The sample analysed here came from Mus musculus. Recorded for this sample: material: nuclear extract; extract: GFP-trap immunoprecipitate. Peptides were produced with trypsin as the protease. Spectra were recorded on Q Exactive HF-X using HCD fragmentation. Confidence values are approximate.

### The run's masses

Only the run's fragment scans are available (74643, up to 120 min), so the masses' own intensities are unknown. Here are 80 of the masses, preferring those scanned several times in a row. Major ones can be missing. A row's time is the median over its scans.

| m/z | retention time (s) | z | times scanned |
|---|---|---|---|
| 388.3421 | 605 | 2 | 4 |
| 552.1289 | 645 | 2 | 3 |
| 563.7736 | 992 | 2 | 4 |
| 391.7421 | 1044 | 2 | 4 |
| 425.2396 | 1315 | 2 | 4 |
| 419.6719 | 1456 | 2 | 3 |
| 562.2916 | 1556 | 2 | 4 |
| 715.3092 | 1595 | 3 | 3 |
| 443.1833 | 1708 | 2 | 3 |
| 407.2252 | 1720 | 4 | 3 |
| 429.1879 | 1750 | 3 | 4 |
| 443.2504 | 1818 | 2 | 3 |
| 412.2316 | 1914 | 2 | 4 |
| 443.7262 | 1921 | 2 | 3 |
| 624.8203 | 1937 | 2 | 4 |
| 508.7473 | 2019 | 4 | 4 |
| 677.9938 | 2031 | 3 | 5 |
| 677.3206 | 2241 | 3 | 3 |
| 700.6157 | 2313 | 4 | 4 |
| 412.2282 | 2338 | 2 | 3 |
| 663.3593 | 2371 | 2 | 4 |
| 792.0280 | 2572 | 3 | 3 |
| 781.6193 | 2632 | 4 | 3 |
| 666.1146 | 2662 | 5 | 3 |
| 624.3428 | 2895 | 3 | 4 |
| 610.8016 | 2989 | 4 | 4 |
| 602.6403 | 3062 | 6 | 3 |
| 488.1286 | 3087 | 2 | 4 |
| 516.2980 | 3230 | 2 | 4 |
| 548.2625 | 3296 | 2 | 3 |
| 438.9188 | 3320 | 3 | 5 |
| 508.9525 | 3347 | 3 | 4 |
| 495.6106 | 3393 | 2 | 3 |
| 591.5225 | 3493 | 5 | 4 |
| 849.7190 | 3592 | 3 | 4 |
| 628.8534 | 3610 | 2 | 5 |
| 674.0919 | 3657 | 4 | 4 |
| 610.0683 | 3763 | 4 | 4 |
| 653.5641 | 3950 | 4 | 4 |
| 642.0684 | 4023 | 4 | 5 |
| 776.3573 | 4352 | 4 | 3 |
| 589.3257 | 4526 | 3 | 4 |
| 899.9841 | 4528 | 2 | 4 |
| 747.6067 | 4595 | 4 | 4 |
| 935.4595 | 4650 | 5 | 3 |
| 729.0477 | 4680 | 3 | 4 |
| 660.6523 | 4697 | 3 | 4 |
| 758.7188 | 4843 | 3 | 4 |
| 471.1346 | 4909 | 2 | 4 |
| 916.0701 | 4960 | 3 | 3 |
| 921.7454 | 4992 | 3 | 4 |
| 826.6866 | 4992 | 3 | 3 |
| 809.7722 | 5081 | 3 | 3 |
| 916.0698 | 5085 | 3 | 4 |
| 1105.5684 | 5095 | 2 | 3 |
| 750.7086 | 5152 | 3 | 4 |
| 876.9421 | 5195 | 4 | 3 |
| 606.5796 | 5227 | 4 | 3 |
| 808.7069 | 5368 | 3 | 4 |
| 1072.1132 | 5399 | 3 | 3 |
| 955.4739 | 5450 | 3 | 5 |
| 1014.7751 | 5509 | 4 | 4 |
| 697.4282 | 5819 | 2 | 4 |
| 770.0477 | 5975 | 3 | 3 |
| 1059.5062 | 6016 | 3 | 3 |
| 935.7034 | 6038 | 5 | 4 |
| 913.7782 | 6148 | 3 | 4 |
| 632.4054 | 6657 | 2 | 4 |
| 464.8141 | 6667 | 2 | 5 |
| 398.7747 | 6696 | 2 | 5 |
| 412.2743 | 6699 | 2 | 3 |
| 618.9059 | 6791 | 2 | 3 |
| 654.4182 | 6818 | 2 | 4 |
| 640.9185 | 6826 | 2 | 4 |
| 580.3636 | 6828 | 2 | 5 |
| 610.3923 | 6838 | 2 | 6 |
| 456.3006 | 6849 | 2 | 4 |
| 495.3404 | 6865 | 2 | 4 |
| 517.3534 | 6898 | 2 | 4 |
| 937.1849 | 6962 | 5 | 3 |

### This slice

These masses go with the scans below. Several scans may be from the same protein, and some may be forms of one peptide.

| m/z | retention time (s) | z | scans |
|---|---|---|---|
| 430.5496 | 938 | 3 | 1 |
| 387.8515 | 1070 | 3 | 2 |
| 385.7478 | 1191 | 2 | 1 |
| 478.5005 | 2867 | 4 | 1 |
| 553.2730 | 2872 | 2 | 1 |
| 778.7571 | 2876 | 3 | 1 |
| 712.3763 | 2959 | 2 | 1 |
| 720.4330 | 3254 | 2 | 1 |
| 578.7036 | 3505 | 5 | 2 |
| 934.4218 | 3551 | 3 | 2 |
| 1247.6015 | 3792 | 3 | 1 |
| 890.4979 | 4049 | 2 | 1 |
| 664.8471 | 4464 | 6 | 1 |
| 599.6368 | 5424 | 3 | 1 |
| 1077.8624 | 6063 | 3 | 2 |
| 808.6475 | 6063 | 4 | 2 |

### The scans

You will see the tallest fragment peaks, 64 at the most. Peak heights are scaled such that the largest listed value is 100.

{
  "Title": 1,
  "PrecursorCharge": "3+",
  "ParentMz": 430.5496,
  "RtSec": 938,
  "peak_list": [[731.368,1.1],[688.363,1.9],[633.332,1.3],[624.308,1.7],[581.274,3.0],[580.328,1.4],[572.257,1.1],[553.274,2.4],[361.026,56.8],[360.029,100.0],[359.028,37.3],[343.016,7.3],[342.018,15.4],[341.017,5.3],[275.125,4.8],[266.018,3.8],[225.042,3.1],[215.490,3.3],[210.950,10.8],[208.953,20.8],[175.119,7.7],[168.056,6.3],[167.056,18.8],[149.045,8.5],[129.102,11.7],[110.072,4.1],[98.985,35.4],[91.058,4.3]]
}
Marked peaks:
  175.12 y1 +R
  553.27 y5
  624.31 y6 +A
  581.27 y10++
  572.26 y10-H2O++
  110.07 immonium H
Top hit: KDRHEASGFSR
Estimated confidence: good
Next best: -
From: Splicing factor 45 (Rbm17, Q8JZX4)

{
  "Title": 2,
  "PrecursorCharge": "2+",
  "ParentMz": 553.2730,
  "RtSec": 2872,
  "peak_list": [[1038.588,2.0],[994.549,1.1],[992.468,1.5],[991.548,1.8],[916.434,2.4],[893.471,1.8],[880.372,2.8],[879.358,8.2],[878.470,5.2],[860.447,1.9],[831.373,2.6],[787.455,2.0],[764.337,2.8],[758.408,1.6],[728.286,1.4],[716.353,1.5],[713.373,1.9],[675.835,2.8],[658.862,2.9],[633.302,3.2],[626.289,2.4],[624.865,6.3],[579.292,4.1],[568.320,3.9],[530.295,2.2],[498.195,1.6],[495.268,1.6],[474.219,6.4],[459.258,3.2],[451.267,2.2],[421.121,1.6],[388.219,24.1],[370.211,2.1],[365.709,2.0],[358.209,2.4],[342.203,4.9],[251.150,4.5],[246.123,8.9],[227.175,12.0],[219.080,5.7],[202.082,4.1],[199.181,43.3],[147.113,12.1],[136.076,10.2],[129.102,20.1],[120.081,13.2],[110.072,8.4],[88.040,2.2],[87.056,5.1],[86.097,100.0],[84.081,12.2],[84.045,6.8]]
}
Marked peaks:
  147.11 y1 +K
  388.22 y4 +PGS
  459.26 y5 +A
  530.30 y6 +A
  633.30 y7 +C
  764.34 y8 +M
  879.36 y9 +D
  227.18 b2 +IL
  342.20 b3 +D
  129.10 y1-H2O
  370.21 y4-H2O
  199.18 a2
  421.12 int(DMCA)
  84.08 immonium K-NH3
  86.10 immonium L/I
  88.04 immonium D
Top hit: ILDMCAAPGSK
Estimated confidence: firm
Next best: -
From: RNA cytosine C(5)-methyltransferase NSUN2 (Nsun2, Q1HFZ0)

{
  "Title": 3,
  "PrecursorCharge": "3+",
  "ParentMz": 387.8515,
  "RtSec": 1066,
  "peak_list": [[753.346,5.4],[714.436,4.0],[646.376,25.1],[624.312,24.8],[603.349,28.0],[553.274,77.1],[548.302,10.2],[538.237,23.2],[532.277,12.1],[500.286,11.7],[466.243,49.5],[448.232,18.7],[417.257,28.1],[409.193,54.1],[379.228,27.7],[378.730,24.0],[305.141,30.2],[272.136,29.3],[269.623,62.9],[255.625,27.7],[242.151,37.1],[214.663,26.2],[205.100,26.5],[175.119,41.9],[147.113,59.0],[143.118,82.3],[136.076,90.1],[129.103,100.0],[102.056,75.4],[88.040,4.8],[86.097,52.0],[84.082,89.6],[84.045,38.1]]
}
Against scan 1, the neutral mass is about 128.09 Da lighter. Recurring here: scan 1's y1, y5 and y6.
Marked peaks:
  175.12 y1 +R
  466.24 y4 +GFS
  553.27 y5 +S
  624.31 y6 +A
  753.35 y7 +E
  272.14 b2 +DR
  409.19 b3 +H
  205.10 b3++
  538.24 b4 +E
  269.62 b4++
  305.14 b5++ +A
  448.23 y4-H2O
  88.04 a1
  84.05 immonium E-H2O
  102.06 immonium E
Top hit: DRHEASGFSR
Estimated confidence: firm
Next best: -
From: Splicing factor 45 (Rbm17, Q8JZX4)

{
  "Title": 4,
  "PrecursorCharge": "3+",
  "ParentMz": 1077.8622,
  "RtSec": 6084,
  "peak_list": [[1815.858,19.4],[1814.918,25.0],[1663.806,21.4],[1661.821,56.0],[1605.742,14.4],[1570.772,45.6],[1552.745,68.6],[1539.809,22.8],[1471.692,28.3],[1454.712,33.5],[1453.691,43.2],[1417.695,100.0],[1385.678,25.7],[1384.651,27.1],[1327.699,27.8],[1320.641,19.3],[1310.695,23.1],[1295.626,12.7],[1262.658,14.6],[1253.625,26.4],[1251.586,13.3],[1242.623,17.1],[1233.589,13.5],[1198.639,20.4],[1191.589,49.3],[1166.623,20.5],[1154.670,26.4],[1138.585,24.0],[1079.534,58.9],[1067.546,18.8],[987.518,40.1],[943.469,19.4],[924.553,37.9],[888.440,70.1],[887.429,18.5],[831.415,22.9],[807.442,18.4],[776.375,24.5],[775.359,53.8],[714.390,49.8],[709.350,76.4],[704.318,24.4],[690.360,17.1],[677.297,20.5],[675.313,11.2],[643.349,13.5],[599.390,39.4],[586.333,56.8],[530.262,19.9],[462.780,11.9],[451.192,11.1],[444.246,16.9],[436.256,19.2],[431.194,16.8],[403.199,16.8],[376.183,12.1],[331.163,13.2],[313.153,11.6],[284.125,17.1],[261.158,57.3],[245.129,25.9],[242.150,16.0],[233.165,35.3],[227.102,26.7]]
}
Marked peaks:
  261.16 y2 +NK
  376.18 y3 +D
  704.32 y6 +NDV
  775.36 y7 +A
  888.44 y8 +I
  987.52 y9 +V
  1191.59 y11 +GF
  1320.64 y12 +E
  1417.70 y13 +P
  709.35 y13++
  1661.82 y15 +PF
  831.42 y15++
  331.16 b3 +TTQ
  444.25 b4 +L
  1067.55 b9
  1138.59 b10 +A
  1253.63 b11 +D
  1384.65 b12 +M
  1471.69 b13 +S
  1570.77 b14 +V
  1814.92 b16 +PF
  1385.68 y25-H2O++
  313.15 b3-H2O
  1453.69 b13-H2O
  1552.75 b14-H2O
  227.10 int(PE)
  242.15 int(QL)
  245.13 int(PF)
  284.13 int(PEG)
  431.19 int(FPEG)
  530.26 int(PEGFV)
  643.35 int(PEGFVI)
  675.31 int(PFPEGF)
Top hit: TTQLIEMLHADMSVPFPEGFVIANDVDNK
Estimated confidence: firm
Next best: -
From: RNA cytosine C(5)-methyltransferase NSUN2 (Nsun2, Q1HFZ0)

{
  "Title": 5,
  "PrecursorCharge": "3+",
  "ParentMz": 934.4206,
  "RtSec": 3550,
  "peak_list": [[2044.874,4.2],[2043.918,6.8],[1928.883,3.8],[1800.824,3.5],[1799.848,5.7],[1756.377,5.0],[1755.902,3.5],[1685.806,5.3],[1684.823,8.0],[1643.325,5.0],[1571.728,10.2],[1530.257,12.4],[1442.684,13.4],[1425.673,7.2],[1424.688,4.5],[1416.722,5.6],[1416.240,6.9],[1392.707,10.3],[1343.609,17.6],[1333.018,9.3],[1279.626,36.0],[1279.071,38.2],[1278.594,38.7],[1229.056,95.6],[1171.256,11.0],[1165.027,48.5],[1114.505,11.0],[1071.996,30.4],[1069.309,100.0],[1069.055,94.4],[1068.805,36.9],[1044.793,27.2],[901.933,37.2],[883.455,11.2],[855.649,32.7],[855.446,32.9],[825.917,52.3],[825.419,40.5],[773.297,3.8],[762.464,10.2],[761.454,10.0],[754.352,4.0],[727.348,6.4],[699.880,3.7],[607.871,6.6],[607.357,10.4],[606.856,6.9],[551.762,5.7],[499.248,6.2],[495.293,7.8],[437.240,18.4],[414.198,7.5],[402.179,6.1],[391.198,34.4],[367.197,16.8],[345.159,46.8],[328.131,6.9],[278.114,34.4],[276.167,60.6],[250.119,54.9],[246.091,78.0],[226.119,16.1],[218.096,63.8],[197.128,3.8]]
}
Marked peaks:
  367.20 y3 +YGK
  495.29 y4 +K
  727.35 y6 +CE
  1343.61 y11
  1442.68 y12 +V
  1571.73 y13 +E
  1684.82 y14 +L
  1799.85 y15 +D
  1928.88 y16 +E
  2043.92 y17 +D
  1072.00 y18++ +V
  1165.03 y20++ +GE
  1229.06 y22++ +GA
  1278.59 y23++ +V
  246.09 b2 +NM
  345.16 b3 +V
  402.18 b4 +G
  1424.69 y12-H2O
  1425.67 y12-NH3
  328.13 b3-NH3
  218.10 a2
Top hit: NMVGAGEVDEDLEVETKEECEKYGK
Estimated confidence: firm
Next best: -
From: Splicing factor 45 (Rbm17, Q8JZX4)

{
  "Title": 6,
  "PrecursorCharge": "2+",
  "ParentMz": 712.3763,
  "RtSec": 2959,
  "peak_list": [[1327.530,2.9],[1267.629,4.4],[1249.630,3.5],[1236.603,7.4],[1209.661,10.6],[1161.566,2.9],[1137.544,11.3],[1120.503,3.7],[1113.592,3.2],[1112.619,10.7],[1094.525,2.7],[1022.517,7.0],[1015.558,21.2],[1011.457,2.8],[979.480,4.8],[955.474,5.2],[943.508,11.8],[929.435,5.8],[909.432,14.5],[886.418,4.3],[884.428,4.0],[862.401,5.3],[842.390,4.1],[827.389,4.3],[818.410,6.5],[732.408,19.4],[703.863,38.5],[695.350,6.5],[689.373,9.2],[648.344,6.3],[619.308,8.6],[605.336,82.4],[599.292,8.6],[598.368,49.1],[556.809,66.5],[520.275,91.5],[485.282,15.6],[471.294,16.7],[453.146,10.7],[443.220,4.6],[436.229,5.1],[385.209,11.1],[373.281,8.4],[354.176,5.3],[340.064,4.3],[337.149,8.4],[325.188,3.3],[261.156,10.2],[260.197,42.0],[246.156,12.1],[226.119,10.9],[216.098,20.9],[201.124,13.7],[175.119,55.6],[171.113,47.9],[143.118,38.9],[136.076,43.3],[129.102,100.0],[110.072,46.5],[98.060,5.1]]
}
Marked peaks:
  175.12 y1 +R
  436.23 y4 +FGG
  599.29 y5 +Y
  520.28 y9++
  171.11 b2 +AV
  385.21 b4 +VD
  1249.63 b12
  909.43 y8-NH3
  1022.52 y9-NH3
  1137.54 y10-NH3
  1236.60 y11-NH3
  143.12 a2
  703.86 p-NH3++
  136.08 immonium Y
Top hit: AVVDLNGRYFGGR
Estimated confidence: good
Next best: -
From: Splicing factor 45 (Rbm17, Q8JZX4)

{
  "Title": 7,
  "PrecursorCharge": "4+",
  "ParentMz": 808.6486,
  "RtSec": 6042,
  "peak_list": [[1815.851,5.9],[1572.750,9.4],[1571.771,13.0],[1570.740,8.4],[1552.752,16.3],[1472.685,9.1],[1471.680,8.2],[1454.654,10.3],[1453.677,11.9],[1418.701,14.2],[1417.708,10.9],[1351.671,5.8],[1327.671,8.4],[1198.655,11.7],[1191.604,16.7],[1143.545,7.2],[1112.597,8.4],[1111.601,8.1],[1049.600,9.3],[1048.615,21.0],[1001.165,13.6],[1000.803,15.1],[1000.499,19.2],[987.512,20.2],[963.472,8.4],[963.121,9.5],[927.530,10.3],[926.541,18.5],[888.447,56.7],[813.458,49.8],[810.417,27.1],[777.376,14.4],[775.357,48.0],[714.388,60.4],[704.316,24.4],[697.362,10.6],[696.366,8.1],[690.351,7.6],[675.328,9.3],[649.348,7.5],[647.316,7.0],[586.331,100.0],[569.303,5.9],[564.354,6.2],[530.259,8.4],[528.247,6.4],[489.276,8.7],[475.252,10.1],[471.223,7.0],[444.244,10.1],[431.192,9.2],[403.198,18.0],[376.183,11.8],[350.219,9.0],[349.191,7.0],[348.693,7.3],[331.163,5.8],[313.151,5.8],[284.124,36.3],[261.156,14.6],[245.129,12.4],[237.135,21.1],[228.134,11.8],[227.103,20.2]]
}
The same neutral mass as scan 4, at another charge. Shared peaks include scan 4's y2, y3, y6, y7, y8, y9, y11 and y13.
Marked peaks:
  261.16 y2 +NK
  376.18 y3 +D
  475.25 y4 +V
  704.32 y6 +ND
  775.36 y7 +A
  888.45 y8 +I
  987.51 y9 +V
  1191.60 y11 +GF
  1417.71 y13 +PE
  331.16 b3 +TTQ
  444.24 b4 +L
  1471.68 b13
  1570.74 b14 +V
  313.15 b3-H2O
  1453.68 b13-H2O
  1454.65 b13-NH3
  1552.75 b14-H2O
  777.38 b14-NH3++
  284.12 int(PEG)
  431.19 int(FPEG)
  471.22 int(PFPE)
  528.25 int(PFPEG)
  530.26 int(PEGFV)
  1418.70 y13 isotope
  1472.69 b13 isotope
Top hit: TTQLIEMLHADMSVPFPEGFVIANDVDNK
Estimated confidence: good
Next best: -
From: RNA cytosine C(5)-methyltransferase NSUN2 (Nsun2, Q1HFZ0)

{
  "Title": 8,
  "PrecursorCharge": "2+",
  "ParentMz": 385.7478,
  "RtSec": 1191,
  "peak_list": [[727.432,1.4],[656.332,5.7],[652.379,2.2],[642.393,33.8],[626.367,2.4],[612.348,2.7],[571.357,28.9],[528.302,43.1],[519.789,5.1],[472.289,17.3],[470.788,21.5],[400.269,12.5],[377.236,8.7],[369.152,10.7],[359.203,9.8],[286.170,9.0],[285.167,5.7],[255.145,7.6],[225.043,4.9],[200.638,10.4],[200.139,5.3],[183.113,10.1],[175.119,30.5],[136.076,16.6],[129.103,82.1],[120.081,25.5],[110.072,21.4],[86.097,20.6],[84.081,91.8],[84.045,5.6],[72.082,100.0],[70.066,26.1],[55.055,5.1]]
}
Marked peaks:
  175.12 y1 +R
  359.20 y3 +SP
  472.29 y4 +L
  571.36 y5 +V
  642.39 y6 +A
  200.14 b2 +KA
  255.15 y2-NH3
  183.11 b2-NH3
  377.24 p-NH3++
  70.07 immonium P
  72.08 immonium V
  84.08 immonium K-NH3
  86.10 immonium L/I
Top hit: KAVLSPR
Estimated confidence: firm
Next best: -
From: Nuclear envelope pore membrane protein POM 121 (Pom121, Q8K3Z9)

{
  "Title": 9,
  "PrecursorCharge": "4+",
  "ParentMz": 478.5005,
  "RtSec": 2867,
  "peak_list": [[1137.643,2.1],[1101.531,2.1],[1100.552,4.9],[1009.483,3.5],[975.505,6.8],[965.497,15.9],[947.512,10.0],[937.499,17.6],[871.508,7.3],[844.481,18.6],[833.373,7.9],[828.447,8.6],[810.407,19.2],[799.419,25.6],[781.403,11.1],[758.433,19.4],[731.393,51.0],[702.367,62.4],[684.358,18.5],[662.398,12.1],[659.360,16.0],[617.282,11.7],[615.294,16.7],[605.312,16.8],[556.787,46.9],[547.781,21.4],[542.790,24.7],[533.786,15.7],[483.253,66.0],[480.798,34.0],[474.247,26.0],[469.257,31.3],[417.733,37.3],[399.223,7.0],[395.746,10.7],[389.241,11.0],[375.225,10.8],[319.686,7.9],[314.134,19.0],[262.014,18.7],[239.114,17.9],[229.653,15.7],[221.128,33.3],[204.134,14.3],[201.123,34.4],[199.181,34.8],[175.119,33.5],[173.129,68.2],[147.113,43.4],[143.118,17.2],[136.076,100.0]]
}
Marked peaks:
  147.11 y1 +K
  389.24 y3 +LE
  605.31 y5 +TD
  702.37 y6 +P
  799.42 y7 +P
  239.11 b2 +HT
  417.73 b7++
  965.50 b8 +M
  483.25 b8++
  556.79 b9++ +F
  684.36 y6-H2O
  781.40 y7-H2O
  547.78 b9-H2O++
  937.50 a8
  474.25 p-NH3++++
  314.13 int(PTD)
Top hit: HTQIRPTMFPPTDLEK
Estimated confidence: firm
Next best: -
From: RNA cytosine C(5)-methyltransferase NSUN2 (Nsun2, Q1HFZ0)

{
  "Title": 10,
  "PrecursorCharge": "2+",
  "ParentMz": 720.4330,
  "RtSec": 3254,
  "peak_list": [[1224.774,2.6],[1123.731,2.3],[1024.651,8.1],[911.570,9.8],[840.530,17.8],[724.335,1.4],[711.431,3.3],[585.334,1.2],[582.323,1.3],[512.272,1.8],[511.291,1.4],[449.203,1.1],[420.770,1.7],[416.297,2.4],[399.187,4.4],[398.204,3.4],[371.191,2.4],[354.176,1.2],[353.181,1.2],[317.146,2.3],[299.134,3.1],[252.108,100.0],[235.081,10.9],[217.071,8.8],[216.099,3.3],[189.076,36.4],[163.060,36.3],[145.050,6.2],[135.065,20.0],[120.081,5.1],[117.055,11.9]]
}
Marked peaks:
  416.30 y3 +LKR
  840.53 y7
  420.77 y7++
  911.57 y8 +A
  1024.65 y9 +L
  1123.73 y10 +V
  1224.77 y11 +T
  216.10 b2 +QS
  317.15 b3 +T
  299.13 b3-H2O
  398.20 b4-H2O
  399.19 b4-NH3
  511.29 b5-H2O
  512.27 b5-NH3
  582.32 b6-H2O
  711.43 p-H2O++
Top hit: QSTVLAPVIDLKR
Estimated confidence: firm
Next best: -
From: Splicing factor 45 (Rbm17, Q8JZX4)

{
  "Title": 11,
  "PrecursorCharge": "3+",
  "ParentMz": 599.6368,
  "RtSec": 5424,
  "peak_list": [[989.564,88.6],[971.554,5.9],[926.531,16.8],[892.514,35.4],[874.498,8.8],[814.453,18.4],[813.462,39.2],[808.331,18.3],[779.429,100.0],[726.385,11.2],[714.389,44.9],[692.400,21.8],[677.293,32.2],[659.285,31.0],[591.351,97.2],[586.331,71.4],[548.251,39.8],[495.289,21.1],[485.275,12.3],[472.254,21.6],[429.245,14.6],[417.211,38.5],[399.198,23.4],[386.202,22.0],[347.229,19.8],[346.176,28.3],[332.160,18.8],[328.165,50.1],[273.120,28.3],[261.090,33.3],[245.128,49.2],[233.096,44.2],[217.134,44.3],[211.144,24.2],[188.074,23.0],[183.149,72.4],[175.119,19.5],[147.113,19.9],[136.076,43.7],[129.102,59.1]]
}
Marked peaks:
  147.11 y1 +K
  347.23 y3 +SL
  591.35 y5 +PF
  692.40 y6 +T
  779.43 y7 +S
  892.51 y8 +L
  989.56 y9 +P
  495.29 y9++
  261.09 b2 +ME
  677.29 b6
  808.33 b7 +M
  129.10 y1-H2O
  874.50 y8-H2O
  971.55 y9-H2O
  659.29 b6-H2O
  233.10 a2
  183.15 int(PL-CO)
  211.14 int(PL)
  217.13 int(PF-CO)
  245.13 int(PF)
  328.17 int(PFT-H2O)
  332.16 int(PFS)
  346.18 int(PFT)
  417.21 int(PFTA)
  548.25 int(PFTAM)
Top hit: MEPFTAMPLSTPFSLK
Estimated confidence: firm
Next best: -
From: Nuclear envelope pore membrane protein POM 121 (Pom121, Q8K3Z9)

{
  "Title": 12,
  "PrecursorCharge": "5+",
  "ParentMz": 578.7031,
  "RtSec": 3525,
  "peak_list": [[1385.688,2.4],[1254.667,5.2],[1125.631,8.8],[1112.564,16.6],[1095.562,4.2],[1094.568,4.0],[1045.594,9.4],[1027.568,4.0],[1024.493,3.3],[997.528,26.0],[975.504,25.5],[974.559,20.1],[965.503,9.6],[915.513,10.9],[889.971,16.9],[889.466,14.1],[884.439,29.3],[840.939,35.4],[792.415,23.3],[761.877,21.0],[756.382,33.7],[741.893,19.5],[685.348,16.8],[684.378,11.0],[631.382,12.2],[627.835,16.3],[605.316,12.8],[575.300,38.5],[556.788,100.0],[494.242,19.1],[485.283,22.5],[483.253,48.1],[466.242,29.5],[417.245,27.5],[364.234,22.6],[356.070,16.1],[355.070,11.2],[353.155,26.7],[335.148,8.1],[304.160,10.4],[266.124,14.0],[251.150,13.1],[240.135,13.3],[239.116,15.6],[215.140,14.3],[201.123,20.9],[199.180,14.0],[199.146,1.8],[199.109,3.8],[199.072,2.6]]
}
Against scan 9, this peptide measures about 978.51 Da heavier. Recurring here: scan 9's b2, b8, b8++ and b9++. Moved by the same mass: that scan's y1 to 1125.63 (y9 here).
Marked peaks:
  304.16 y2 +ER
  417.25 y3 +L
  685.35 y5 +MH
  756.38 y6 +A
  884.44 y7 +Q
  997.53 y8 +L
  1125.63 y9 +K
  1254.67 y10 +E
  627.84 y10++
  684.38 y11++ +L
  741.89 y12++ +D
  792.42 y13++ +T
  840.94 y14++ +P
  889.47 y15++ +P
  239.12 b2 +HT
  965.50 b8
  483.25 b8++
  1112.56 b9 +F
  556.79 b9++
  605.32 b10++ +P
  761.88 b13++ +PTD
  1094.57 b9-H2O
  575.30 p-NH3^5
  199.11 int(PT)
  251.15 int(HL)
  889.97 y15++ isotope
Top hit: HTQIRPTMFPPTDLEKLQAMHLER
Estimated confidence: firm
Next best: -
From: RNA cytosine C(5)-methyltransferase NSUN2 (Nsun2, Q1HFZ0)

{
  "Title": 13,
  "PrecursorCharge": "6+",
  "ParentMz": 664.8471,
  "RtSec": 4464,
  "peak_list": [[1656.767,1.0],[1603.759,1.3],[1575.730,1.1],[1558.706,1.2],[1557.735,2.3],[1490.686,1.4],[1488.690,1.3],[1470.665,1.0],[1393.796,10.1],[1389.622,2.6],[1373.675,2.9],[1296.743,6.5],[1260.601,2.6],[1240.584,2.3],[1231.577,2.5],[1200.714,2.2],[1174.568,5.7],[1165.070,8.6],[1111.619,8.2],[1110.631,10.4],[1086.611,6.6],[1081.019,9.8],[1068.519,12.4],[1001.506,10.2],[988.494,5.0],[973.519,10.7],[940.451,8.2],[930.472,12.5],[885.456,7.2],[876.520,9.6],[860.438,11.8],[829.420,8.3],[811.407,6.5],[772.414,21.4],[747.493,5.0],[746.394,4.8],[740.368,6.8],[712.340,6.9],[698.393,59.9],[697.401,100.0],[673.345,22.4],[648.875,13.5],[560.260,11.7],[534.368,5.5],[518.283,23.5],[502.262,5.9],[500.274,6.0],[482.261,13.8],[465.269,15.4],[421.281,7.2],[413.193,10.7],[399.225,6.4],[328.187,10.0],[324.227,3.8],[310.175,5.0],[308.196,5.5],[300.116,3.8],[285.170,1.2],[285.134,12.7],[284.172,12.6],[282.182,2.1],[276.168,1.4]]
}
Marked peaks:
  284.17 y2 +HK
  518.28 y4 +PH
  746.39 y6 +VE
  860.44 y7 +N
  973.52 y8 +L
  1086.61 y9 +L
  1296.74 y11 +PL
  648.88 y11++
  1393.80 y12 +P
  697.40 y12++
  465.27 y12+++
  285.13 b2 +FH
  413.19 b3 +Q
  560.26 b4 +F
  673.35 b5 +L
  772.41 b6 +V
  988.49 b8 +SE
  1081.02 b19++
  500.27 y4-H2O
  1165.07 b21-H2O++
  308.20 int(IPP)
  324.23 int(PLL)
  421.28 int(IPPL)
  534.37 int(PPLLL)
Top hit: FHQFLVSETESGNISRQEAVSMIPPLLLNVEPHHK
Estimated confidence: good
Next best: -
From: RNA cytosine C(5)-methyltransferase NSUN2 (Nsun2, Q1HFZ0)

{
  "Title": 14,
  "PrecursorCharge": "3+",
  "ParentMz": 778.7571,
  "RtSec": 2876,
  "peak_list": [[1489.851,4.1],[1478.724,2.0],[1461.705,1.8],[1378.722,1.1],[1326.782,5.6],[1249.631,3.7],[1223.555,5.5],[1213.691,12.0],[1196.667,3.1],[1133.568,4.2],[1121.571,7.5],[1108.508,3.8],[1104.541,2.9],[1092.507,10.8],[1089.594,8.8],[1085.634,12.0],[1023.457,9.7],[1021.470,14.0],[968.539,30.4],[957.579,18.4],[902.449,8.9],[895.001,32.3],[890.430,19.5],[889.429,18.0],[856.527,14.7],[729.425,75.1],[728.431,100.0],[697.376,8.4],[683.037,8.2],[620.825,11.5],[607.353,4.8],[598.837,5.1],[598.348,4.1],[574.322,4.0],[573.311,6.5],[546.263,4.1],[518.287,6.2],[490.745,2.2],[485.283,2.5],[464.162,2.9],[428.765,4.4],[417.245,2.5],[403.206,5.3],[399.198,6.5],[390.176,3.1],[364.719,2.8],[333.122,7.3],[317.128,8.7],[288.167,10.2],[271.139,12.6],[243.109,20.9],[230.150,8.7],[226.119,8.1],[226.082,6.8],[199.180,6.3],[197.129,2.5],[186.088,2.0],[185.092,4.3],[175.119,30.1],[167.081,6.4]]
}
Marked peaks:
  175.12 y1 +R
  417.25 y3 +LE
  518.29 y4 +T
  728.43 y6 +PL
  364.72 y6++
  856.53 y7 +K
  428.77 y7++
  957.58 y8 +T
  1085.63 y9 +Q
  1213.69 y10 +Q
  607.35 y10++
  1326.78 y11 +I
  1489.85 y12 +Y
  895.00 y15++ +GNK
  968.54 y16++ +F
  1089.59 y18++ +NQ
  271.14 b3 +GVN
  399.20 b4 +Q
  546.26 b5 +F
  1121.57 b10
  1249.63 b11 +Q
  1478.72 b13 +QT
  1196.67 y10-NH3
  598.35 y10-H2O++
  598.84 y10-NH3++
  1104.54 b10-NH3
  1461.71 b13-NH3
  230.15 int(TK)
  243.11 int(NQ)
  390.18 int(NQF)
Top hit: GVNQFGNKYIQQTKPLTLER
Estimated confidence: firm
Next best: -
From: Cleavage and polyadenylation specificity factor subunit 5 (Nudt21, Q9CQF3)
Probable second peptide in the scan: M(+15.99)GQMAMGGAMGINNR (2+), giving b3 333.12, y3 403.21, b4 464.16, y5 573.31, y9 889.43

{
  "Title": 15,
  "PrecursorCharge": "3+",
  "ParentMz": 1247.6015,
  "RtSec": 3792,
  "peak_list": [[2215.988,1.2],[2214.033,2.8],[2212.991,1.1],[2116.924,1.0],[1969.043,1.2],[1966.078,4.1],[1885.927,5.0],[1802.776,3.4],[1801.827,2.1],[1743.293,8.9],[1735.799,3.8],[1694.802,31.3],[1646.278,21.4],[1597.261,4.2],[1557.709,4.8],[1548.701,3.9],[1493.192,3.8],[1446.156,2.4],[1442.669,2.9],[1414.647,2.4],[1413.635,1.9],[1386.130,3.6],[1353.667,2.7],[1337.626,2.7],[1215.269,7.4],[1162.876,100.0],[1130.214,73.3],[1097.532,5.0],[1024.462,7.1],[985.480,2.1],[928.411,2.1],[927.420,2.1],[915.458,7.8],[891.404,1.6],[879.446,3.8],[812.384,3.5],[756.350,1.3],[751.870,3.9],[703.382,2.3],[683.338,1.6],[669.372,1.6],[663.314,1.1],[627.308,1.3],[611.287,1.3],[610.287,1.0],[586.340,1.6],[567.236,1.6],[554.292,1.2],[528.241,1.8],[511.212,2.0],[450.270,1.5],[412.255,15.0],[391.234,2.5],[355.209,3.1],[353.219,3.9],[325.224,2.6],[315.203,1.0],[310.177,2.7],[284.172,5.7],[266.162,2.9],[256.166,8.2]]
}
Marked peaks:
  284.17 y2 +HK
  355.21 y3 +A
  669.37 y7
  985.48 y10 +ANM
  1885.93 y19
  1337.63 y25++
  1646.28 y30++
  1694.80 y31++ +P
  1743.29 y32++ +P
  256.17 b3 +AAI
  353.22 b4 +P
  450.27 b5 +P
  266.16 y2-H2O
  1597.26 y30-H3PO4++
  879.45 b16-H3PO4++
  325.22 a4
  391.23 int(PPPV)
  683.34 int(PPPVYE)
Top hit: AAIPPPVYEEPDRPRS(+79.97)PTGPSNSFLANMGGTVAHK
Estimated confidence: fair
Next best: -
From: Splicing factor 45 (Rbm17, Q8JZX4), if the peptide is right

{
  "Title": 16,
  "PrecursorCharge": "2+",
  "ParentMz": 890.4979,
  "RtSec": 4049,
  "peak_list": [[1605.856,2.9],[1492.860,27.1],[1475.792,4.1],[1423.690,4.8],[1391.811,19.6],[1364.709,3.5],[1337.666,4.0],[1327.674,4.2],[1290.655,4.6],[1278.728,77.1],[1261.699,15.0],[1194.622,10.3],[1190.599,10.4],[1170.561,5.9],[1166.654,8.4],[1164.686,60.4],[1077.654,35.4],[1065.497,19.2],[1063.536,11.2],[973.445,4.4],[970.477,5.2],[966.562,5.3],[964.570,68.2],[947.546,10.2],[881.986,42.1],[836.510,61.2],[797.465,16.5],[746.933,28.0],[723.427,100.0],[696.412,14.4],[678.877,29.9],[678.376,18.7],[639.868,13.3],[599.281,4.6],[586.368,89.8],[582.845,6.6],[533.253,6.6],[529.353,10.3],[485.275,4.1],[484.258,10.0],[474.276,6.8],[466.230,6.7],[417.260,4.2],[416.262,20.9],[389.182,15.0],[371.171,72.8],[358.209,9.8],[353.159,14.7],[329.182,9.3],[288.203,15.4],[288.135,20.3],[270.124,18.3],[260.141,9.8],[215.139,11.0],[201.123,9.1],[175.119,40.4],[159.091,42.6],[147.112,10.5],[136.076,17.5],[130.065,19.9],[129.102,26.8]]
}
Marked peaks:
  175.12 y1 +R
  288.20 y2 +L
  416.26 y3 +Q
  586.37 y5 +GL
  723.43 y6 +H
  836.51 y7 +L
  964.57 y8 +Q
  1077.65 y9 +L
  1164.69 y10 +S
  582.85 y10++
  1278.73 y11 +N
  639.87 y11++
  1391.81 y12 +L
  696.41 y12++
  1492.86 y13 +T
  746.93 y13++
  797.47 y14++ +T
  288.14 b2 +WT
  389.18 b3 +T
  1194.62 b10
  947.55 y8-NH3
  474.28 y8-NH3++
  1261.70 y11-NH3
  270.12 b2-H2O
  371.17 b3-H2O
  484.26 b4-H2O
  599.28 b5-NH3
  260.14 a2
  881.99 p-NH3++
  201.12 int(SL)
  215.14 int(TL)
  329.18 int(TLN)
  159.09 immonium W
Top hit: WTTLNSLQLHGLQLR
Estimated confidence: firm
Next best: -
From: RNA cytosine C(5)-methyltransferase NSUN2 (Nsun2, Q1HFZ0)

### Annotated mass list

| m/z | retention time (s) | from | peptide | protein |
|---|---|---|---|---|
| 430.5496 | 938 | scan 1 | KDRHEASGFSR | Rbm17 |
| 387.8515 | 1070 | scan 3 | DRHEASGFSR | Rbm17 |
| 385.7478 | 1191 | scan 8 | KAVLSPR | Pom121 |
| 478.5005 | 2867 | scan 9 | HTQIRPTMFPPTDLEK | Nsun2 |
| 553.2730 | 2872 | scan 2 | ILDMCAAPGSK | Nsun2 |
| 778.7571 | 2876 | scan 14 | GVNQFGNKYIQQTKPLTLER | Nudt21 |
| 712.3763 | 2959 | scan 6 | AVVDLNGRYFGGR | Rbm17 |
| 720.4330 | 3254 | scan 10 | QSTVLAPVIDLKR | Rbm17 |
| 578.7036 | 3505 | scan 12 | HTQIRPTMFPPTDLEKLQAMHLER | Nsun2 |
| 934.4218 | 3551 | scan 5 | NMVGAGEVDEDLEVETKEECEKYGK | Rbm17 |
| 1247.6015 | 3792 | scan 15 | AAIPPPVYEEPDRPRS(+79.97)PTGPSNSFLANMGGTVAHK (uncertain) | Rbm17, if the peptide is right |
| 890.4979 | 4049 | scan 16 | WTTLNSLQLHGLQLR | Nsun2 |
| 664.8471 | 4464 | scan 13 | FHQFLVSETESGNISRQEAVSMIPPLLLNVEPHHK | Nsun2 |
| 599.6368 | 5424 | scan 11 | MEPFTAMPLSTPFSLK | Pom121 |
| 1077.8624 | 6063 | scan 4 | TTQLIEMLHADMSVPFPEGFVIANDVDNK | Nsun2 |
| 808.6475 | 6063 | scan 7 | TTQLIEMLHADMSVPFPEGFVIANDVDNK | Nsun2 |

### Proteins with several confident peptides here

- Scans 1, 3, 5, 6 and 10: 5 peptides of Splicing factor 45 (Rbm17, Q8JZX4). These scans cover residues 47-59, 139-149, 315-339 and 372-384 of its 405 residues. Scan 15 may belong here too.
- Scans 2, 4, 7, 9, 12, 13 and 16: 6 peptides of RNA cytosine C(5)-methyltransferase NSUN2 (Nsun2, Q1HFZ0). These scans cover residues 145-219, 287-301 and 385-408 of its 757 residues.
- Scans 8 and 11: 2 peptides of Nuclear envelope pore membrane protein POM 121 (Pom121, Q8K3Z9). These scans cover residues 231-237 and 750-765 of its 1200 residues.